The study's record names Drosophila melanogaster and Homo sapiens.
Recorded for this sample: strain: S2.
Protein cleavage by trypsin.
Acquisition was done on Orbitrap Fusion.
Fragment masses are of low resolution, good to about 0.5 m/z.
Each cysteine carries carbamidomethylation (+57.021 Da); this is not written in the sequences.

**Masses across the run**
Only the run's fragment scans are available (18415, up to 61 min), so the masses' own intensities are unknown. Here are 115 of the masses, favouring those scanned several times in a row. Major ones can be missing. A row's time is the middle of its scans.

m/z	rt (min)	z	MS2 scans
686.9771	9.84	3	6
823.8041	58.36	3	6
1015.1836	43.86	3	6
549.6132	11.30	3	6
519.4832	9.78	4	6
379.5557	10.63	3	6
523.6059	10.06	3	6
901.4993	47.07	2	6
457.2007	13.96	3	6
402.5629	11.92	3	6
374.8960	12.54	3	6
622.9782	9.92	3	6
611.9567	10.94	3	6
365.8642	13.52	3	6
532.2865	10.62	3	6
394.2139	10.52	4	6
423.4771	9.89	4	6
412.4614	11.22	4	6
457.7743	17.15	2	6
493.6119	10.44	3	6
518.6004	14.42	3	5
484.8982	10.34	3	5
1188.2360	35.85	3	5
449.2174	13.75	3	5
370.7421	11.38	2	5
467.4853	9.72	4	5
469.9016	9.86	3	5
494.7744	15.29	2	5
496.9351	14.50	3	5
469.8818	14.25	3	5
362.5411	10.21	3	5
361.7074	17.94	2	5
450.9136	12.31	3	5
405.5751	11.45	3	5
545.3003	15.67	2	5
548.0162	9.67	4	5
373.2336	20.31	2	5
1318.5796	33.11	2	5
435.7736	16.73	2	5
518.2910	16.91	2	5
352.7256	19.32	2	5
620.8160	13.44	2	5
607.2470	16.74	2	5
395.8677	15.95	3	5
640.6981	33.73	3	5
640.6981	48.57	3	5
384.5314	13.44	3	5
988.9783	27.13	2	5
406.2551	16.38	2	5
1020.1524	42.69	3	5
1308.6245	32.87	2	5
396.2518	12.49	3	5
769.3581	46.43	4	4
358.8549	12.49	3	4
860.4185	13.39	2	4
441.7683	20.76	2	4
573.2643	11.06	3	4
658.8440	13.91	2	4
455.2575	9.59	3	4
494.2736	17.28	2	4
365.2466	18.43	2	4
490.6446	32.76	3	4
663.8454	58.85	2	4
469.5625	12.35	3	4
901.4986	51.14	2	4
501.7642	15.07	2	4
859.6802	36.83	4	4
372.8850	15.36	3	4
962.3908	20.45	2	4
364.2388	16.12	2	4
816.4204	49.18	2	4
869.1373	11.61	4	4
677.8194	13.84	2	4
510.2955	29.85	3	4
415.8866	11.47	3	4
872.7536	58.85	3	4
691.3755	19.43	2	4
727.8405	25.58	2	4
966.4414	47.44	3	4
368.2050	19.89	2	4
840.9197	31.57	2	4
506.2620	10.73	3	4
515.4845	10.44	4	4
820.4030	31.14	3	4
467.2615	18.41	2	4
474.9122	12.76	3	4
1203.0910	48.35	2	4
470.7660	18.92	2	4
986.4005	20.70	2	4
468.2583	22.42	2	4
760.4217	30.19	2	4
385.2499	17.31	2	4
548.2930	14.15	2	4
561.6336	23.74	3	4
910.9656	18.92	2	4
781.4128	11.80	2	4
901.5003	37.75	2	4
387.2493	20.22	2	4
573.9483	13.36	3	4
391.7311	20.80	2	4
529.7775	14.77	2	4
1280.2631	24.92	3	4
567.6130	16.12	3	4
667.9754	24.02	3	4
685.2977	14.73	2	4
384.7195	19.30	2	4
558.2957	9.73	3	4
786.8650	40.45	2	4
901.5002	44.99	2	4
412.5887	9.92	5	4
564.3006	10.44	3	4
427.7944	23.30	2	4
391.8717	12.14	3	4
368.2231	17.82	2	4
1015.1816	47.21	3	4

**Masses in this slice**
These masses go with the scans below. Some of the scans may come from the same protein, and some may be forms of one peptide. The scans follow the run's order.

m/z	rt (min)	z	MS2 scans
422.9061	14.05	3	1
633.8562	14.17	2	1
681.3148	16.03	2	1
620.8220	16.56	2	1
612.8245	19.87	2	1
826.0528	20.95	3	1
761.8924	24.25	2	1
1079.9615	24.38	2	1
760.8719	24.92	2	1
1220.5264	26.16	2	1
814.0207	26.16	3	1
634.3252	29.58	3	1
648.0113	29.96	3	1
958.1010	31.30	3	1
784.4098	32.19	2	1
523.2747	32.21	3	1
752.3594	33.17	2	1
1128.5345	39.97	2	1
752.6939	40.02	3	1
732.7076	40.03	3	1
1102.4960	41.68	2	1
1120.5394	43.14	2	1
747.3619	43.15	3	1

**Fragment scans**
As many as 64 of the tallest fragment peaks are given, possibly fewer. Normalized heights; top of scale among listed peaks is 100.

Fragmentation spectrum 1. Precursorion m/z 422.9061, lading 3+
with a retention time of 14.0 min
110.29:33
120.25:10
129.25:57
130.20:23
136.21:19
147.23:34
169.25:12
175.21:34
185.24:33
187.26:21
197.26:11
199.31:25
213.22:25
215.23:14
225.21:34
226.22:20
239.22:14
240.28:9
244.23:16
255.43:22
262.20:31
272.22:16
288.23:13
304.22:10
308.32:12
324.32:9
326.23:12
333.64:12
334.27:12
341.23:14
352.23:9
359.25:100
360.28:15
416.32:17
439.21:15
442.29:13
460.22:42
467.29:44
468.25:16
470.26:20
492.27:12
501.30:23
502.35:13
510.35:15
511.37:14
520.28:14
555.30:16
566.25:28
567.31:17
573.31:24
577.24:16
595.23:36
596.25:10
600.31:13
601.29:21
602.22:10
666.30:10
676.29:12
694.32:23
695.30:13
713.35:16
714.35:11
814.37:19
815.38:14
Potential peptides:
* LTHSVGVLTPDK (almost certain)
From: FI03247p (CG13151-RA, C5WLU7)
Peaks accounted for: 110.29 [H immonium] | 147.23 [y1] | 215.23 [b2] | 262.20 [y2] | 334.27 [b3-H2O] | 352.23 [b3] | 359.25 [y3] | 360.28 [y3 M+1] | 439.21 [b4] | 460.22 [y4] | 520.28 [b5-H2O] | 555.30 [y5-H2O] | 573.31 [y5] | 577.24 [y11++ or b6-H2O] | 595.23 [b6] | 596.25 [b6 M+1] | 694.32 [b7] | 695.30 [b7 M+1]

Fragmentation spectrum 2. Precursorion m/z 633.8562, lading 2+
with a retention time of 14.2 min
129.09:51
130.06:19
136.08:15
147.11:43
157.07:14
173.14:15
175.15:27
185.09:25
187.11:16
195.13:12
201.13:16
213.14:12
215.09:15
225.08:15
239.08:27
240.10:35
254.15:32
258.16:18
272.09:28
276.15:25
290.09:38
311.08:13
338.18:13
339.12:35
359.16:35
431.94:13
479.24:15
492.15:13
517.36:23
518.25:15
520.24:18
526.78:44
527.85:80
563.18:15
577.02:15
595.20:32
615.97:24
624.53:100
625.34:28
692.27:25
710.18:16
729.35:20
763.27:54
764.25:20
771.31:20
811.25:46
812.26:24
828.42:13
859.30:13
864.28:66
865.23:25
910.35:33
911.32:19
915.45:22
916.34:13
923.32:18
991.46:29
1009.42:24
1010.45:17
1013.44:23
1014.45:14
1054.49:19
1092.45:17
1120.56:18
The same neutral mass as scan 1, at another charge and at about the same time. Shared peaks include that scan's b2, b6, y1 and y3.
Potential peptides:
* LTHSVGVLTPDK (almost certain)
From: FI03247p (CG13151-RA, C5WLU7)
Peaks accounted for: 129.09 [y1-H2O] | 147.11 [y1] | 187.11 [a2] | 215.09 [b2] | 359.16 [y3] | 520.24 [b5-H2O] | 526.78 [y10++] | 595.20 [b6] | 624.53 [precursor-H2O++] | 729.35 [y7] | 828.42 [y8] | 915.45 [y9] | 916.34 [y9 M+1] | 1120.56 [b11]

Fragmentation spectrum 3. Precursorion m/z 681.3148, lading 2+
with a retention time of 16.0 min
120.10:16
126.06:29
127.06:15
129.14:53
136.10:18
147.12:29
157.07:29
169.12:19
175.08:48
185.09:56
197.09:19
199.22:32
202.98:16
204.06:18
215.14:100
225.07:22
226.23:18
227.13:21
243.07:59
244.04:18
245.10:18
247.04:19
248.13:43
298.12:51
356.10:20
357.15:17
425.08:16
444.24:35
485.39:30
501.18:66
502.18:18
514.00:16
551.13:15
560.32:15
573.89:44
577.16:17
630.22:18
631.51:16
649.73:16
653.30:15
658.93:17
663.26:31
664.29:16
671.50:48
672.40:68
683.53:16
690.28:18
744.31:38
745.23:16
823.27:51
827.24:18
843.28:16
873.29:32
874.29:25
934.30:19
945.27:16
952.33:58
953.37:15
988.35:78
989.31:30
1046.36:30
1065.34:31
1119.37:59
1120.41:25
Potential peptides:
* ELMDENEGPVTK (almost certain)
From: Brahma associated protein 170kD (Bap170, A1Z6M0)
Peaks accounted for: 147.12 [y1] | 215.14 [a2] | 225.07 [b2-H2O] | 243.07 [b2] | 248.13 [y2] | 356.10 [b3-H2O] | 444.24 [y4] | 501.18 [y5] | 502.18 [y5 M+1] | 560.32 [y10++] | 630.22 [y6] | 672.40 [precursor-H2O++] | 744.31 [y7] | 745.23 [y7 M+1] | 843.28 [b7-H2O] | 873.29 [y8] | 988.35 [y9] | 989.31 [y9 M+1] | 1119.37 [y10] | 1120.41 [y10 M+1]

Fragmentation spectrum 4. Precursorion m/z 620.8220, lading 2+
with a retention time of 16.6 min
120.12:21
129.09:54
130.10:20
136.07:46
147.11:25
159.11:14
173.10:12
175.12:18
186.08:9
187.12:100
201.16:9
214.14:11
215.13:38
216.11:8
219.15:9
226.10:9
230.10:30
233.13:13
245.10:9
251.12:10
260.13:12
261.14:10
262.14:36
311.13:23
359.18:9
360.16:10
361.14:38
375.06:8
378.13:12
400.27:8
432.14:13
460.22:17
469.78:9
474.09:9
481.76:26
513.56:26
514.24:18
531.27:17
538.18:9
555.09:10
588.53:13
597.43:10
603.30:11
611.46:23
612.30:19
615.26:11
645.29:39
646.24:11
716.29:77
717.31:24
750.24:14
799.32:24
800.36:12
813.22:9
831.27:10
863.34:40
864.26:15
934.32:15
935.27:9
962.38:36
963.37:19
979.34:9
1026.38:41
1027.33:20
Potential peptides:
* TLYM(+15.99)ANAVVSR (almost certain)
From: FI03247p (CG13151-RA, C5WLU7)
Peaks accounted for: 136.07 [Y immonium] | 175.12 [y1] | 187.12 [a2] | 215.13 [b2] | 245.10 [y2-NH3] | 262.14 [y2] | 360.16 [b3-H2O] | 361.14 [y3] | 378.13 [b3] | 432.14 [y8++] | 460.22 [y4] | 531.27 [y5] | 645.29 [y6] | 646.24 [y6 M+1] | 716.29 [y7] | 717.31 [y7 M+1] | 863.34 [y8] | 864.26 [y8 M+1] | 962.38 [b9-NH3] | 963.37 [b9-NH3 M+1] | 979.34 [b9] | 1026.38 [y9] | 1027.33 [y9 M+1]

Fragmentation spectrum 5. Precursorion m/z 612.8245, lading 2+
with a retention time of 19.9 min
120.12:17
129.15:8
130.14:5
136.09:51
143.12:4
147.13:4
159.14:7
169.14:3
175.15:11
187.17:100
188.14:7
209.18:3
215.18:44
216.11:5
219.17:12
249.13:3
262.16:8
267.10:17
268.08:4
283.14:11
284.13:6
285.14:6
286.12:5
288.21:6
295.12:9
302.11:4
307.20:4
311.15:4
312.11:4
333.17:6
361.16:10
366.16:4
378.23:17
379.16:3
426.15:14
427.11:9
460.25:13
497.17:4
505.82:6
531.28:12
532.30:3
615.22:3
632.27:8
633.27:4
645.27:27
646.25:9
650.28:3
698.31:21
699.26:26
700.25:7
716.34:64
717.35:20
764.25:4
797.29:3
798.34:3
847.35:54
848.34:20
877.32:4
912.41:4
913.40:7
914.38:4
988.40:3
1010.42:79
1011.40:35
Relative to scan 4, the neutral mass is about 16.00 Da lighter. Shared peaks include that scan's b3, y1, y2, y3, y4, y5, y6 and y7. Shifted by that mass: that scan's y8 to 847.35, y9 to 1010.42.
Potential peptides:
* TLYMANAVVSR (almost certain)
From: FI03247p (CG13151-RA, C5WLU7)
Peaks accounted for: 136.09 [Y immonium] | 175.15 [y1] | 187.17 [a2] | 215.18 [b2] | 262.16 [y2] | 361.16 [y3] | 378.23 [b3] | 379.16 [b3 M+1] | 460.25 [y4] | 505.82 [y9++] | 531.28 [y5] | 532.30 [y5 M+1] | 645.27 [y6] | 646.25 [y6 M+1] | 698.31 [y7-H2O] | 699.26 [y7-NH3] | 700.25 [y7-NH3 M+1] | 716.34 [y7] | 717.35 [y7 M+1] | 847.35 [y8] | 848.34 [y8 M+1] | 1010.42 [y9] | 1011.40 [y9 M+1]

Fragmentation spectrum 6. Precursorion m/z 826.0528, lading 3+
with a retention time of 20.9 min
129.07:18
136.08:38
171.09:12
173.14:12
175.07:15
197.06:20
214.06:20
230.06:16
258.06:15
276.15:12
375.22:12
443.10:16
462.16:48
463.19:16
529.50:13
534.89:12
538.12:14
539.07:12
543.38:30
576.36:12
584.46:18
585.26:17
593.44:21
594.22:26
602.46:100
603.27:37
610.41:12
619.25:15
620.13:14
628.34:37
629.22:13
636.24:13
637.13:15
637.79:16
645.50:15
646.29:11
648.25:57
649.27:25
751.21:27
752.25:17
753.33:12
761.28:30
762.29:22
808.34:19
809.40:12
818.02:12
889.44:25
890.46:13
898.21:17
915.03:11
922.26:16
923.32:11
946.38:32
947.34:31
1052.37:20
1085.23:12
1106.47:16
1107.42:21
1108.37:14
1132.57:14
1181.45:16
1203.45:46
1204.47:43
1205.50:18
Potential peptides:
* GRPPNNN(+0.98)GNYTSPCGQLWSVTR (highly likely)
From: FI03247p (CG13151-RA, C5WLU7)
Peaks accounted for: 136.08 [Y immonium] | 175.07 [y1] | 214.06 [b2] | 258.06 [y2-H2O] | 276.15 [y2] | 375.22 [y3] | 462.16 [y4] | 463.19 [y4 M+1] | 543.38 [b10++] | 602.46 [y10++] | 628.34 [b12-H2O++] | 636.24 [b6] | 648.25 [y5] | 649.27 [y5 M+1] | 751.21 [b7] | 761.28 [y6] | 808.34 [b8] | 809.40 [b8 M+1] | 889.44 [y7] | 890.46 [y7 M+1] | 915.03 [b17++] | 922.26 [b9] | 923.32 [b9 M+1] | 946.38 [y8] | 1085.23 [b10] | 1106.47 [y9] | 1203.45 [y10] | 1204.47 [y10 M+1]

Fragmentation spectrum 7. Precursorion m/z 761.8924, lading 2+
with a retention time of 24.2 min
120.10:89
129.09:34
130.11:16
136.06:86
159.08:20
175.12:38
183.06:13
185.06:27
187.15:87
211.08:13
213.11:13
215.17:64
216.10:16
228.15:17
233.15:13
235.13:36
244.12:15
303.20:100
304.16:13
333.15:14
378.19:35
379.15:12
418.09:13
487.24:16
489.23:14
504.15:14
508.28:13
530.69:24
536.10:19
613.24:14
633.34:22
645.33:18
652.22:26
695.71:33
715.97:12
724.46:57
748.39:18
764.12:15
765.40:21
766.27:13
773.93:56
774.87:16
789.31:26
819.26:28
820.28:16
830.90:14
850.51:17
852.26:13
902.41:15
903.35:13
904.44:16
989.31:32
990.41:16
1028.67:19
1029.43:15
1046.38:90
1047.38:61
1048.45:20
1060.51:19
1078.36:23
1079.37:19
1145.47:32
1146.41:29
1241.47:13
Potential peptides:
* TIYVGGLADEVTER (almost certain)
From: Peptidyl-prolyl cis-trans isomerase E (cyp33, Q9V3G3)
Peaks accounted for: 136.06 [Y immonium] | 175.12 [y1] | 187.15 [a2] | 215.17 [b2] | 378.19 [b3] | 379.15 [b3 M+1] | 487.24 [y4-NH3] | 504.15 [y4] | 633.34 [y5] | 748.39 [y6] | 819.26 [y7] | 820.28 [y7 M+1] | 989.31 [y9] | 990.41 [y9 M+1] | 1046.38 [y10] | 1047.38 [y10 M+1] | 1145.47 [y11] | 1146.41 [y11 M+1]

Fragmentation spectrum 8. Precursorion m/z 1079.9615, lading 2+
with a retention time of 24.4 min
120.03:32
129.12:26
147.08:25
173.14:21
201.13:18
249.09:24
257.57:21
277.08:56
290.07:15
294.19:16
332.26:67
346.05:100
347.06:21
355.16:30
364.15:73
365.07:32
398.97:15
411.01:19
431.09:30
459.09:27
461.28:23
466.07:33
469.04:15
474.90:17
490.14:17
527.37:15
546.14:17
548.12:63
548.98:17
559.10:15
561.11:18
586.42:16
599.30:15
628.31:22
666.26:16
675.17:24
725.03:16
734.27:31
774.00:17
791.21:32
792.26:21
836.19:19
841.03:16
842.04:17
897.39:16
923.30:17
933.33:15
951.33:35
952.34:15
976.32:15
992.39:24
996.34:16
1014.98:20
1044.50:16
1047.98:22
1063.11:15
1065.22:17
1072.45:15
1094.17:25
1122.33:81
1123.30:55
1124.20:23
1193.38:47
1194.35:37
Potential peptides:
* FESISECLAGNCGWSEGQK (almost certain)
From: FI03247p (CG13151-RA, C5WLU7)
Peaks accounted for: 129.12 [y1-H2O] | 147.08 [y1] | 249.09 [a2] | 277.08 [b2] | 332.26 [y3] | 346.05 [b3-H2O] | 364.15 [b3] | 459.09 [b4-H2O] | 461.28 [y4] | 546.14 [b5-H2O] | 548.12 [y5] | 548.98 [y5 M+1] | 675.17 [b6-H2O] | 734.27 [y6] | 791.21 [y7] | 792.26 [y7 M+1] | 842.04 [y15++] | 951.33 [y8] | 952.34 [y8 M+1] | 1065.22 [y9] | 1122.33 [y10] | 1123.30 [y10 M+1] | 1193.38 [y11] | 1194.35 [y11 M+1]

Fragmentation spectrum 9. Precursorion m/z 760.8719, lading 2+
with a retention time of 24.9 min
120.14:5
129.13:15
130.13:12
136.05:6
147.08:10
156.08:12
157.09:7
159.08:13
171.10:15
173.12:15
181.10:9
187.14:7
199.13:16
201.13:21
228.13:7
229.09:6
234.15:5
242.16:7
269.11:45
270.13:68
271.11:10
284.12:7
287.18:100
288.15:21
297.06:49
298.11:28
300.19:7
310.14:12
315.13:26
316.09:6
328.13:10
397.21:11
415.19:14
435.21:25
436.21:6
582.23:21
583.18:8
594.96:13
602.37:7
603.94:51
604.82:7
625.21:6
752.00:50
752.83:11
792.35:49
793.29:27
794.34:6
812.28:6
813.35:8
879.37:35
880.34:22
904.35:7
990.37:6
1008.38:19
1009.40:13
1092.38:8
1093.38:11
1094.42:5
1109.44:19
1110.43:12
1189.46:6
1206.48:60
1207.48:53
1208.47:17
Potential peptides:
* QWPTESPLFGGSSK (almost certain)
From: FI03247p (CG13151-RA, C5WLU7)
Peaks accounted for: 120.14 [F immonium] | 147.08 [y1] | 159.08 [W immonium] | 234.15 [y2] | 287.18 [a2] | 297.06 [b2-H2O] | 315.13 [b2] | 435.21 [y5] | 436.21 [y5 M+1] | 582.23 [y6] | 583.18 [y6 M+1] | 594.96 [y12-H2O++] | 603.94 [y12++] | 625.21 [b5-NH3] | 752.00 [precursor-H2O++] | 792.35 [y8] | 793.29 [y8 M+1] | 879.37 [y9] | 880.34 [y9 M+1] | 990.37 [y10-H2O] | 1008.38 [y10] | 1009.40 [y10 M+1] | 1092.38 [y11-NH3] | 1109.44 [y11] | 1110.43 [y11 M+1] | 1189.46 [y12-NH3] | 1206.48 [y12] | 1207.48 [y12 M+1]

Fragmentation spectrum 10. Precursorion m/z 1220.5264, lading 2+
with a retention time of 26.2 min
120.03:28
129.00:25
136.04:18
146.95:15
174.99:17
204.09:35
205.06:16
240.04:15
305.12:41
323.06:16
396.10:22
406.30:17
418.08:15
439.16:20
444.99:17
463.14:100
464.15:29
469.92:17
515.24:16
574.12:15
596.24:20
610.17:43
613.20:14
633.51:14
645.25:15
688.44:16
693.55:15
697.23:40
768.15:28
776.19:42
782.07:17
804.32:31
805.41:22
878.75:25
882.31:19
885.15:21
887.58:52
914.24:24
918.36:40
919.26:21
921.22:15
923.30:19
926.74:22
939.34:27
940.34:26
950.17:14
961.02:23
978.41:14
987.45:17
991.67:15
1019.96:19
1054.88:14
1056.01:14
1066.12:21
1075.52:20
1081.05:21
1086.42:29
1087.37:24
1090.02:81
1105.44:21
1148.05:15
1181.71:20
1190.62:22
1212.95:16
Potential peptides:
* FDGFEAHNFSSDFGNASFGTTGK (almost certain)
From: Epidermal growth factor receptor pathway substrate clone 15, isoform A (Eps-15, Q9W111)
Peaks accounted for: 129.00 [y1-H2O] | 146.95 [y1] | 204.09 [y2] | 305.12 [y3] | 439.16 [a4] | 463.14 [y5] | 464.15 [y5 M+1] | 596.24 [b5] | 610.17 [y6] | 688.44 [y14++] | 697.23 [y7] | 768.15 [y8] | 776.19 [a7] | 804.32 [b7] | 882.31 [y9] | 887.58 [y17++] | 918.36 [b8] | 919.26 [b8 M+1] | 939.34 [y10] | 987.45 [y19++] | 1086.42 [y11] | 1087.37 [y11 M+1]

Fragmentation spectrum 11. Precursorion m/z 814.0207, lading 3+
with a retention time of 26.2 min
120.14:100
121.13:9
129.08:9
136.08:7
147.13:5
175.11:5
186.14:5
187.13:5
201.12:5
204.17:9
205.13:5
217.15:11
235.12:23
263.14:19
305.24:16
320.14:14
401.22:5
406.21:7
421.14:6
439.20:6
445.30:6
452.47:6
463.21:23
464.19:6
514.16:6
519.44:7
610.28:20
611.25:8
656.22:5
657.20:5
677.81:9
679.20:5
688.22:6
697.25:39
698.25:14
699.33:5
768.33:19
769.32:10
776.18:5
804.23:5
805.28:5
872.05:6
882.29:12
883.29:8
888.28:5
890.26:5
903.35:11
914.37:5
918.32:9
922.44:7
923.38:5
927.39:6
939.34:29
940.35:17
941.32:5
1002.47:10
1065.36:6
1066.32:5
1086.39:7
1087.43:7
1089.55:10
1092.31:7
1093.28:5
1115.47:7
Same neutral mass as scan 10, at another charge and at about the same time. Shared peaks include that scan's y5, y6, y7, y8, y9, y10, y11 and y14++.
Potential peptides:
* FDGFEAHNFSSDFGNASFGTTGK (almost certain)
From: Epidermal growth factor receptor pathway substrate clone 15, isoform A (Eps-15, Q9W111)
Peaks accounted for: 120.14 [F immonium] | 129.08 [y1-H2O] | 147.13 [y1] | 186.14 [y2-H2O] | 204.17 [y2] | 235.12 [a2] | 263.14 [b2] | 305.24 [y3] | 320.14 [b3] | 406.21 [y4] | 445.30 [y5-H2O] | 463.21 [y5] | 464.19 [y5 M+1] | 610.28 [y6] | 611.25 [y6 M+1] | 677.81 [b12++] | 688.22 [y14++] | 697.25 [y7] | 698.25 [y7 M+1] | 768.33 [y8] | 769.32 [y8 M+1] | 804.23 [b7] | 882.29 [y9] | 883.29 [y9 M+1] | 918.32 [b8] | 939.34 [y10] | 940.35 [y10 M+1] | 1065.36 [b9] | 1066.32 [b9 M+1] | 1086.39 [y11] | 1089.55 [y21++]

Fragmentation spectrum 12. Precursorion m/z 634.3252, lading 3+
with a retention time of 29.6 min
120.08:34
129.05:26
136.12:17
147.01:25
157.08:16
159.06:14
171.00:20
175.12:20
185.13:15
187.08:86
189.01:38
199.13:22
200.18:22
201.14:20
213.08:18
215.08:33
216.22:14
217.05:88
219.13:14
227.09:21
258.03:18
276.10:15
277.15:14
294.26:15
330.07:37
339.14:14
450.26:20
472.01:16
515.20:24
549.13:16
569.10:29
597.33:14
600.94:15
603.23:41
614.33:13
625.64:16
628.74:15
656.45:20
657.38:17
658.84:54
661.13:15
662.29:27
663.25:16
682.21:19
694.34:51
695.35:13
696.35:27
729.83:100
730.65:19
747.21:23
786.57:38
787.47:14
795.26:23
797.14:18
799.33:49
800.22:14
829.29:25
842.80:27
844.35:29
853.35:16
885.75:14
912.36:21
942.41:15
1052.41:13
Potential peptides:
* SELLAACDELHFLNLR (almost certain)
From: Brahma associated protein 170kD (Bap170, A1Z6M0)
Peaks accounted for: 120.08 [F immonium] | 175.12 [y1] | 189.01 [a2] | 217.05 [b2] | 258.03 [y4++ or b5++] | 330.07 [b3] | 515.20 [y4] | 658.84 [y10++] | 662.29 [y5] | 694.34 [y11++] | 729.83 [y12++] | 786.57 [y13++] | 799.33 [y6] | 800.22 [y6 M+1] | 842.80 [y14++] | 912.36 [y7]

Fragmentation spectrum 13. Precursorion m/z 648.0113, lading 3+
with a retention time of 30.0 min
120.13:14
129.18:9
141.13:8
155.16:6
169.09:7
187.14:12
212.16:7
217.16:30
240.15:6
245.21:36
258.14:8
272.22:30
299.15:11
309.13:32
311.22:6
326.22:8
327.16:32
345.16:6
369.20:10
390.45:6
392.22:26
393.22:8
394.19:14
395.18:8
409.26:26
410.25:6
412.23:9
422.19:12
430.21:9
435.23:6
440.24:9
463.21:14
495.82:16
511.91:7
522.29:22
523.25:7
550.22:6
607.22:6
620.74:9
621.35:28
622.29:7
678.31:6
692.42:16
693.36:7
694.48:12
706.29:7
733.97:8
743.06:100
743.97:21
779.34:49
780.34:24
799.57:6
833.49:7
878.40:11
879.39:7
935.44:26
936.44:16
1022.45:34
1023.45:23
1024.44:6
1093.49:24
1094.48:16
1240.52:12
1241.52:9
Potential peptides:
* EGASLPFFASGVSAVIHPR (almost certain)
From: Oxygen-dependent coproporphyrinogen-III oxidase (Coprox, Q9V3D2)
Peaks accounted for: 120.13 [F immonium] | 169.09 [b2-H2O] | 187.14 [b2] | 240.15 [b3-H2O] | 258.14 [b3] | 272.22 [y2] | 311.22 [y5++] | 327.16 [b4-H2O] | 345.16 [b4] | 390.45 [y7++] | 392.22 [y3-NH3] | 393.22 [y3-NH3 M+1] | 409.26 [y3] | 410.25 [y3 M+1] | 430.21 [a5] | 440.24 [b5-H2O or y8++] | 511.91 [y10++] | 522.29 [y4] | 523.25 [y4 M+1] | 620.74 [y12++] | 621.35 [y5] | 622.29 [y5 M+1] | 692.42 [y6] | 693.36 [y6 M+1] | 694.48 [y13++] | 733.97 [y14-H2O++] | 743.06 [y14++] | 779.34 [y7] | 780.34 [y7 M+1] | 799.57 [y15++] | 878.40 [y8 or y17++] | 935.44 [y9] | 936.44 [y9 M+1] | 1022.45 [y10] | 1023.45 [y10 M+1] | 1093.49 [y11] | 1094.48 [y11 M+1] | 1240.52 [y12] | 1241.52 [y12 M+1]

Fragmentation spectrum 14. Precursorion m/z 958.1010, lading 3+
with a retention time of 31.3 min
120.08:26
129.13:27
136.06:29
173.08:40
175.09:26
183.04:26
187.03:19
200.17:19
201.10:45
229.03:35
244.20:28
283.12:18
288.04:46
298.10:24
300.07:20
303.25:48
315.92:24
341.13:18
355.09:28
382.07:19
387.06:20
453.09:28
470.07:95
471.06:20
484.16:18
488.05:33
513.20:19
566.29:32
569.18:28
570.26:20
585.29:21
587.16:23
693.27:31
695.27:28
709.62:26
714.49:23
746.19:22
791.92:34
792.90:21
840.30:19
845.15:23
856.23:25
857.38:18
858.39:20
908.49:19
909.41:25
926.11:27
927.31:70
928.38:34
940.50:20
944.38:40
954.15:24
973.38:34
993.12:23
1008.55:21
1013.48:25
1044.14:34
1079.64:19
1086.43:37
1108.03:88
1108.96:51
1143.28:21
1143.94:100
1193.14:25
Potential peptides:
* EADGDVAGAATVMEELQVETYGSMDKR (almost certain)
From: GH11341p (Rpn5, Q9V3Z4)
Peaks accounted for: 136.06 [Y immonium] | 173.08 [a2] | 175.09 [y1] | 183.04 [b2-H2O] | 201.10 [b2] | 288.04 [a3] | 298.10 [b3-H2O] | 303.25 [y2] | 315.92 [b3] | 355.09 [b4-H2O] | 470.07 [b5-H2O] | 471.06 [b5-H2O M+1] | 488.05 [b5] | 569.18 [b6-H2O] | 587.16 [b6] | 693.27 [y6] | 856.23 [y7] | 908.49 [y15++] | 1008.55 [y17++] | 1044.14 [y18++] | 1079.64 [y19++] | 1086.43 [y9] | 1108.03 [y20++] | 1143.94 [y21++] | 1193.14 [y22++]

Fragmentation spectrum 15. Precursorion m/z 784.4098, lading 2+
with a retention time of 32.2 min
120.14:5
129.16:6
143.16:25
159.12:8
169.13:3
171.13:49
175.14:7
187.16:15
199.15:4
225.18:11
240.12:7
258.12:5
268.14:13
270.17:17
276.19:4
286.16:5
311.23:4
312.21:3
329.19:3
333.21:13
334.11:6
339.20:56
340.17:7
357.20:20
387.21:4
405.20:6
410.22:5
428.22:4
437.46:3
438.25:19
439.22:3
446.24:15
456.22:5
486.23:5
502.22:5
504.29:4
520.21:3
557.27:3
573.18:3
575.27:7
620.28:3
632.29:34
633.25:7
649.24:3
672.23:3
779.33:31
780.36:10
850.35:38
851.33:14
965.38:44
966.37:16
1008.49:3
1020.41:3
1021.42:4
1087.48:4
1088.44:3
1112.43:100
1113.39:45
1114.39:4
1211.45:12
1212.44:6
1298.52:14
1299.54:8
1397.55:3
Potential peptides:
* AVVSVFDAFGEIGTR (almost certain)
From: Epidermal growth factor receptor pathway substrate clone 15, isoform A (Eps-15, Q9W111)
Peaks accounted for: 120.14 [F immonium] | 143.16 [a2] | 171.13 [b2] | 175.14 [y1] | 258.12 [y2-H2O] | 270.17 [b3] | 276.19 [y2] | 329.19 [a4] | 333.21 [y3] | 339.20 [b4-H2O] | 357.20 [b4] | 438.25 [b5-H2O] | 446.24 [y4] | 456.22 [b5] | 557.27 [y5-H2O] | 632.29 [y6] | 633.25 [y6 M+1] | 779.33 [y7] | 780.36 [y7 M+1] | 850.35 [y8] | 851.33 [y8 M+1] | 965.38 [y9] | 966.37 [y9 M+1] | 1112.43 [y10] | 1113.39 [y10 M+1] | 1211.45 [y11] | 1212.44 [y11 M+1] | 1298.52 [y12] | 1299.54 [y12 M+1] | 1397.55 [y13]

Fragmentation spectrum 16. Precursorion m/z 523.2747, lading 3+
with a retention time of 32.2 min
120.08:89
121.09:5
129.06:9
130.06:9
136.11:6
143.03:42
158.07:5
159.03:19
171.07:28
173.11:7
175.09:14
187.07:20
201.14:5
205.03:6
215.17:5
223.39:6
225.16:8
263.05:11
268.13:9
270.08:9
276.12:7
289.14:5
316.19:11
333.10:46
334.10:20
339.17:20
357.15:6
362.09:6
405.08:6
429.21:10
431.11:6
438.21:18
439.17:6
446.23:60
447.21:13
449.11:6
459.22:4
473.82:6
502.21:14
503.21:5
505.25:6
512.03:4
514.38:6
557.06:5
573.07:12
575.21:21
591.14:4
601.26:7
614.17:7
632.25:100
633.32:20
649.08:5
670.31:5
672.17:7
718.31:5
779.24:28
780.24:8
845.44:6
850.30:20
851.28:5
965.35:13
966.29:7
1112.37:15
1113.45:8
Same neutral mass as scan 15, in a different charge state and at about the same time. The peaks in common include scan 15's y2, y3, y4, y6, y7, y8, y9 and y10.
Potential peptides:
* AVVSVFDAFGEIGTR (almost certain)
From: Epidermal growth factor receptor pathway substrate clone 15, isoform A (Eps-15, Q9W111)
Peaks accounted for: 120.08 [F immonium] | 143.03 [a2] | 171.07 [b2] | 175.09 [y1] | 270.08 [b3] | 276.12 [y2] | 333.10 [y3] | 339.17 [b4-H2O] | 357.15 [b4] | 429.21 [y4-NH3] | 438.21 [b5-H2O] | 439.17 [b5-H2O M+1] | 446.23 [y4] | 447.21 [y4 M+1] | 575.21 [y5] | 614.17 [y6-H2O] | 632.25 [y6] | 633.32 [y6 M+1] | 718.31 [b7] | 779.24 [y7] | 780.24 [y7 M+1] | 850.30 [y8] | 851.28 [y8 M+1] | 965.35 [y9] | 966.29 [y9 M+1] | 1112.37 [y10] | 1113.45 [y10 M+1]

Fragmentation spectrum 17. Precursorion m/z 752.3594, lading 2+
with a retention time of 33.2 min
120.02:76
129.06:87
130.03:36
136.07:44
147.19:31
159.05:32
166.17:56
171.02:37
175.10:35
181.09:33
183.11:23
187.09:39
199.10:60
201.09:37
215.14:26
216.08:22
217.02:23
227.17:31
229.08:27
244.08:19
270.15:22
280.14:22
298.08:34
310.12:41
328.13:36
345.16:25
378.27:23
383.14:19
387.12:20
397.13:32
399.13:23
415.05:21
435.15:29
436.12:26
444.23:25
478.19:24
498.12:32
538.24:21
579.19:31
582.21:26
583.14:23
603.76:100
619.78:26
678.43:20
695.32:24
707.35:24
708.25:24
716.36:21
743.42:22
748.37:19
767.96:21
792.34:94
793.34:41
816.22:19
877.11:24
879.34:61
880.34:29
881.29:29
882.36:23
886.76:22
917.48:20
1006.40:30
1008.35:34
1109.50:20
Compared with scan 9, this peptide measures about 17.02 Da lighter. Shared peaks include scan 9's y1, y5, y6, y8, y9, y10, y11 and y12++. Moved by the same mass: scan 9's b2 to 298.08.
Potential peptides:
* (-17.03)-QWPTESPLFGGSSK (almost certain)
From: FI03247p (CG13151-RA, C5WLU7)
Peaks accounted for: 120.02 [F immonium] | 129.06 [y1-H2O] | 147.19 [y1] | 159.05 [W immonium] | 217.02 [y2-NH3] | 270.15 [a2] | 280.14 [b2-H2O] | 298.08 [b2] | 378.27 [y4] | 397.13 [y8++] | 435.15 [y5] | 478.19 [b4-H2O] | 582.21 [y6] | 603.76 [y12++] | 695.32 [y7] | 743.42 [precursor-H2O++] | 792.34 [y8] | 793.34 [y8 M+1] | 879.34 [y9] | 880.34 [y9 M+1] | 1008.35 [y10] | 1109.50 [y11]

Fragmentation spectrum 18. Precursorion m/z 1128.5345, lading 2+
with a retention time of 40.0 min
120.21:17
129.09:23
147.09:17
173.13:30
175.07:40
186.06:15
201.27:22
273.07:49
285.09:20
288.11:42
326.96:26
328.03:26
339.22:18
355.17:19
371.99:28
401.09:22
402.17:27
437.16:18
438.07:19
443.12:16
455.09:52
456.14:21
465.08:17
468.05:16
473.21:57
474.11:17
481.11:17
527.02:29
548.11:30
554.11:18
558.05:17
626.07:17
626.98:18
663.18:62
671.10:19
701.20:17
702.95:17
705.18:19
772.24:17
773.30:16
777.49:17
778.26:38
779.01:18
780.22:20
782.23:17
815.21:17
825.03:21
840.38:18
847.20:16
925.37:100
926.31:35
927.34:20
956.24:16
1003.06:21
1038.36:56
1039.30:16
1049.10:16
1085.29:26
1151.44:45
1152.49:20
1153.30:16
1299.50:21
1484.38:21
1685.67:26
Potential peptides:
* TVSNAVEAWM(+15.99)LLFDDEMLR (almost certain)
From: FI03247p (CG13151-RA, C5WLU7)
Peaks accounted for: 173.13 [a2] | 175.07 [y1] | 288.11 [y2 or b3] | 401.09 [y3-H2O] | 402.17 [b4] | 455.09 [b5-H2O] | 473.21 [b5] | 474.11 [b5 M+1] | 548.11 [y4] | 663.18 [y5] | 701.20 [b7] | 772.24 [b8] | 778.26 [y6] | 925.37 [y7] | 926.31 [y7 M+1] | 1038.36 [y8] | 1039.30 [y8 M+1] | 1151.44 [y9] | 1152.49 [y9 M+1]

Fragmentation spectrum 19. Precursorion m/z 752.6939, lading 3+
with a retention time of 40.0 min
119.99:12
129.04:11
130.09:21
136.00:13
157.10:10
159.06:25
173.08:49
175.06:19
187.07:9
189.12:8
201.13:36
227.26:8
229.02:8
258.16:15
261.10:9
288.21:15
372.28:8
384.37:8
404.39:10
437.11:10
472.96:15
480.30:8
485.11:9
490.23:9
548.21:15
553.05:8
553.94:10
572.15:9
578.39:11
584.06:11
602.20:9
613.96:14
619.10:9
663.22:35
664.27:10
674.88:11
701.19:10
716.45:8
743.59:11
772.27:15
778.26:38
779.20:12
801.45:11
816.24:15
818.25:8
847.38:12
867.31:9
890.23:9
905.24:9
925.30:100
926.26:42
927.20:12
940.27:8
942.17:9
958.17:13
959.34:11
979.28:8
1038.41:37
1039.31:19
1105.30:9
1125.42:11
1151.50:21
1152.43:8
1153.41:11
The same neutral mass as scan 18, in a different charge state and at about the same time. The peaks in common include scan 18's b8, y1, y4, y5, y6, y7, y8 and y9.
Potential peptides:
* TVSNAVEAWM(+15.99)LLFDDEMLR (almost certain)
From: FI03247p (CG13151-RA, C5WLU7)
Peaks accounted for: 119.99 [F immonium] | 159.06 [W immonium] | 173.08 [a2] | 175.06 [y1] | 201.13 [b2] | 288.21 [y2] | 548.21 [y4] | 572.15 [b6] | 663.22 [y5] | 664.27 [y5 M+1] | 701.19 [b7] | 772.27 [b8] | 778.26 [y6] | 779.20 [y6 M+1] | 925.30 [y7] | 926.26 [y7 M+1] | 940.27 [b9-H2O] | 1038.41 [y8] | 1039.31 [y8 M+1] | 1151.50 [y9] | 1152.43 [y9 M+1]

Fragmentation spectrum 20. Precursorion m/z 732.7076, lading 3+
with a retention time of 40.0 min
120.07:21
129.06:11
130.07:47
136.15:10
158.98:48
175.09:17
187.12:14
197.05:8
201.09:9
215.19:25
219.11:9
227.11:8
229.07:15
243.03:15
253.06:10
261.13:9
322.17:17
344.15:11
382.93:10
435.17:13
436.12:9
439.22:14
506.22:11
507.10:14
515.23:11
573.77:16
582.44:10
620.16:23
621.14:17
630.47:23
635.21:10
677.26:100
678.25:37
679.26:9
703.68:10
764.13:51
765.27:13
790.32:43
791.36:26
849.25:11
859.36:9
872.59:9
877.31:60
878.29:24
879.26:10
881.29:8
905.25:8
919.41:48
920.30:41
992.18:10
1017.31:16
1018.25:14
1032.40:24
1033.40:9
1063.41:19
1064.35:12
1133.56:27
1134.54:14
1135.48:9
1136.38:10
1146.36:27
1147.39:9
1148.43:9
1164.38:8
Potential peptides:
* HN(+0.98)GPLDELWTLELGNAIFR (almost certain)
From: FI03247p (CG13151-RA, C5WLU7)
Peaks accounted for: 120.07 [F immonium] | 158.98 [W immonium] | 175.09 [y1] | 253.06 [b2] | 322.17 [y2] | 435.17 [y3] | 439.22 [b8++] | 506.22 [y4] | 573.77 [b10-H2O++] | 620.16 [y5] | 635.21 [b6] | 677.26 [y6] | 678.25 [y6 M+1] | 703.68 [b12++] | 764.13 [b7] | 765.27 [b7 M+1] | 790.32 [y7] | 791.36 [y7 M+1] | 859.36 [b8-H2O] | 877.31 [b8] | 878.29 [b8 M+1] | 881.29 [b16++] | 919.41 [y8] | 1032.40 [y9] | 1033.40 [y9 M+1] | 1063.41 [b9] | 1064.35 [b9 M+1] | 1133.56 [y10] | 1134.54 [y10 M+1] | 1164.38 [b10]

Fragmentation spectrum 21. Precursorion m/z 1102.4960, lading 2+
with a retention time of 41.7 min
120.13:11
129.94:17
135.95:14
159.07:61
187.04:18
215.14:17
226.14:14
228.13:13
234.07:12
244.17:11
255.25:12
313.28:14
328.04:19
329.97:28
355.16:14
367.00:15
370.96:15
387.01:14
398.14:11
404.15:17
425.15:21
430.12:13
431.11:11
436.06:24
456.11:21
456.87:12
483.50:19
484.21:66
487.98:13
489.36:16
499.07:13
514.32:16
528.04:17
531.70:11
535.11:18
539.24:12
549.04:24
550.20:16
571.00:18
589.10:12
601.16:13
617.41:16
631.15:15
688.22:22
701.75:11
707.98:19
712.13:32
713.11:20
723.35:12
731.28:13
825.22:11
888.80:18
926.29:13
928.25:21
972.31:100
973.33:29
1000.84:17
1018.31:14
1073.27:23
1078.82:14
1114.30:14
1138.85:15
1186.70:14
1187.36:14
Potential peptides:
* (-17.03)-QWWFGGGTDLTPYYLCEK (almost certain)
From: Oxygen-dependent coproporphyrinogen-III oxidase (Coprox, Q9V3D2)
Peaks accounted for: 120.13 [F immonium] | 129.94 [y1-NH3] | 135.95 [Y immonium] | 159.07 [W immonium] | 436.06 [y3] | 456.11 [a3] | 484.21 [b3] | 549.04 [y4] | 631.15 [b4] | 688.22 [b5] | 701.75 [y11++] | 712.13 [y5] | 972.31 [y7] | 973.33 [y7 M+1] | 1018.31 [b9] | 1073.27 [y8] | 1114.30 [b10-NH3]

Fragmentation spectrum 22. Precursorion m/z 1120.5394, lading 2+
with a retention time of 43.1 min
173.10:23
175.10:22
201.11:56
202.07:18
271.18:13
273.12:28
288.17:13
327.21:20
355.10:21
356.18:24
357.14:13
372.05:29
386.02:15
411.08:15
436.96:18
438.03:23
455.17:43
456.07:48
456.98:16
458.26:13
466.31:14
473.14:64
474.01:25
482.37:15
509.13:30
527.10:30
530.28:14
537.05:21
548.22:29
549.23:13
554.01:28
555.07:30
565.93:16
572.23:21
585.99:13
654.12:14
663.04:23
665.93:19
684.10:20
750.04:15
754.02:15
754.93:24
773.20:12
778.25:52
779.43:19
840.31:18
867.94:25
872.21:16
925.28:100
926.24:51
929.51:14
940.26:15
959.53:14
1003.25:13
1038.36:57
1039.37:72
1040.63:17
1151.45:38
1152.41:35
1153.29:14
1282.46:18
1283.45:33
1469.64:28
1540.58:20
Compared with scan 18, the neutral mass is about 15.99 Da lighter. Shared peaks include scan 18's b5, y1, y4, y6, y7, y8 and y9.
Potential peptides:
* TVSNAVEAWMLLFDDEMLR (almost certain)
From: FI03247p (CG13151-RA, C5WLU7)
Peaks accounted for: 173.10 [a2] | 175.10 [y1] | 201.11 [b2] | 288.17 [y2 or b3] | 455.17 [b5-H2O] | 456.07 [b5-NH3] | 456.98 [b5-NH3 M+1] | 473.14 [b5] | 474.01 [b5 M+1] | 530.28 [y4-H2O] | 548.22 [y4] | 549.23 [y4 M+1] | 572.23 [b6] | 778.25 [y6] | 779.43 [y6 M+1] | 925.28 [y7] | 926.24 [y7 M+1] | 1038.36 [y8] | 1151.45 [y9] | 1152.41 [y9 M+1] | 1282.46 [y10]

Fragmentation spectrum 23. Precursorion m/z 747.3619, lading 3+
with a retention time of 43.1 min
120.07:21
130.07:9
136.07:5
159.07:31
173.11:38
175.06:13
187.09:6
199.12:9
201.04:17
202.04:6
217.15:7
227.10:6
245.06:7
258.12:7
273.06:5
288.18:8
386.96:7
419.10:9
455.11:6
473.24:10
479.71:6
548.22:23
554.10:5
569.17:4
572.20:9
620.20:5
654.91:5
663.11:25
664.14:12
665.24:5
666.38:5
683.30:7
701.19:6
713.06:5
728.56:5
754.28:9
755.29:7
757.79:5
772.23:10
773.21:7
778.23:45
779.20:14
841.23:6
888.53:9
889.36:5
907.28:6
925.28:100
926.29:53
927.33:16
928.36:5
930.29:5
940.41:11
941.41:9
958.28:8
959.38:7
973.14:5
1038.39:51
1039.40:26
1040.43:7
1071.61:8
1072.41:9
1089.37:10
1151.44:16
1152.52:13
Same neutral mass as scan 22, in a different charge state and at about the same time. Recurring here: scan 22's b5, b6, y1, y4, y6, y7, y8 and y9.
Potential peptides:
* TVSNAVEAWMLLFDDEMLR (almost certain)
From: FI03247p (CG13151-RA, C5WLU7)
Peaks accounted for: 120.07 [F immonium] | 159.07 [W immonium] | 173.11 [a2] | 175.06 [y1] | 201.04 [b2] | 419.10 [y3] | 455.11 [b5-H2O] | 473.24 [b5] | 479.71 [b9++] | 548.22 [y4] | 554.10 [b6-H2O] | 572.20 [b6] | 663.11 [y5] | 664.14 [y5 M+1] | 683.30 [b7-H2O] | 701.19 [b7] | 754.28 [b8-H2O] | 772.23 [b8] | 778.23 [y6] | 779.20 [y6 M+1] | 907.28 [y7-H2O] | 925.28 [y7] | 926.29 [y7 M+1] | 940.41 [b9-H2O] | 958.28 [b9] | 1038.39 [y8] | 1039.40 [y8 M+1] | 1072.41 [b10-NH3] | 1089.37 [b10] | 1151.44 [y9] | 1152.52 [y9 M+1]

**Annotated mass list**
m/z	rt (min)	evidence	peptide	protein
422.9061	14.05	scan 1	LTHSVGVLTPDK	FI03247p (C5WLU7)
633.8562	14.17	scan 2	LTHSVGVLTPDK	FI03247p (C5WLU7)
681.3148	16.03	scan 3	ELMDENEGPVTK	Bap170
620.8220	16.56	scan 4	TLYM(+15.99)ANAVVSR	FI03247p (C5WLU7)
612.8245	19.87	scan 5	TLYMANAVVSR	FI03247p (C5WLU7)
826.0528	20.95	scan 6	GRPPNNN(+0.98)GNYTSPCGQLWSVTR	FI03247p (C5WLU7)
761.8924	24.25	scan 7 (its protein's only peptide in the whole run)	TIYVGGLADEVTER	cyp33 (rests on one peptide)
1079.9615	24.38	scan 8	FESISECLAGNCGWSEGQK	FI03247p (C5WLU7)
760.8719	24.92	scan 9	QWPTESPLFGGSSK	FI03247p (C5WLU7)
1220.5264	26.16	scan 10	FDGFEAHNFSSDFGNASFGTTGK	Eps-15
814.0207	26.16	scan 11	FDGFEAHNFSSDFGNASFGTTGK	Eps-15
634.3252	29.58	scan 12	SELLAACDELHFLNLR	Bap170
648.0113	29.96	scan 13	EGASLPFFASGVSAVIHPR	Coprox
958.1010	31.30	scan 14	EADGDVAGAATVMEELQVETYGSMDKR	Rpn5
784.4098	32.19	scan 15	AVVSVFDAFGEIGTR	Eps-15
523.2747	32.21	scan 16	AVVSVFDAFGEIGTR	Eps-15
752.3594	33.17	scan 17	(-17.03)-QWPTESPLFGGSSK	FI03247p (C5WLU7)
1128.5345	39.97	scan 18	TVSNAVEAWM(+15.99)LLFDDEMLR	FI03247p (C5WLU7)
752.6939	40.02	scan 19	TVSNAVEAWM(+15.99)LLFDDEMLR	FI03247p (C5WLU7)
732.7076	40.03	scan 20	HN(+0.98)GPLDELWTLELGNAIFR	FI03247p (C5WLU7)
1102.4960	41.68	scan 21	(-17.03)-QWWFGGGTDLTPYYLCEK	Coprox
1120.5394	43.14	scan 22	TVSNAVEAWMLLFDDEMLR	FI03247p (C5WLU7)
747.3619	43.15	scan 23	TVSNAVEAWMLLFDDEMLR	FI03247p (C5WLU7)

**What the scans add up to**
- Scans 1, 2, 4, 5, 6, 8, 9, 17, 18, 19, 20, 22 and 23: 7 peptides of FI03247p (CG13151-RA, C5WLU7). These scans cover residues 119-140, 164-182, 228-246, 254-272, 313-323, 382-395 and 540-551 of its 625 residues.
- Scans 3 and 12: 2 peptides of Brahma associated protein 170kD (Bap170, A1Z6M0). These scans cover residues 353-368 and 1623-1634 of its 1688 residues.
- Scans 10, 11, 15 and 16: 2 peptides of Epidermal growth factor receptor pathway substrate clone 15, isoform A (Eps-15, Q9W111). These scans cover residues 952-966 and 1185-1207 of its 1253 residues.
- Scans 13 and 21: 2 peptides of Oxygen-dependent coproporphyrinogen-III oxidase (Coprox, Q9V3D2). These scans cover residues 169-187 and 211-228 of its 390 residues.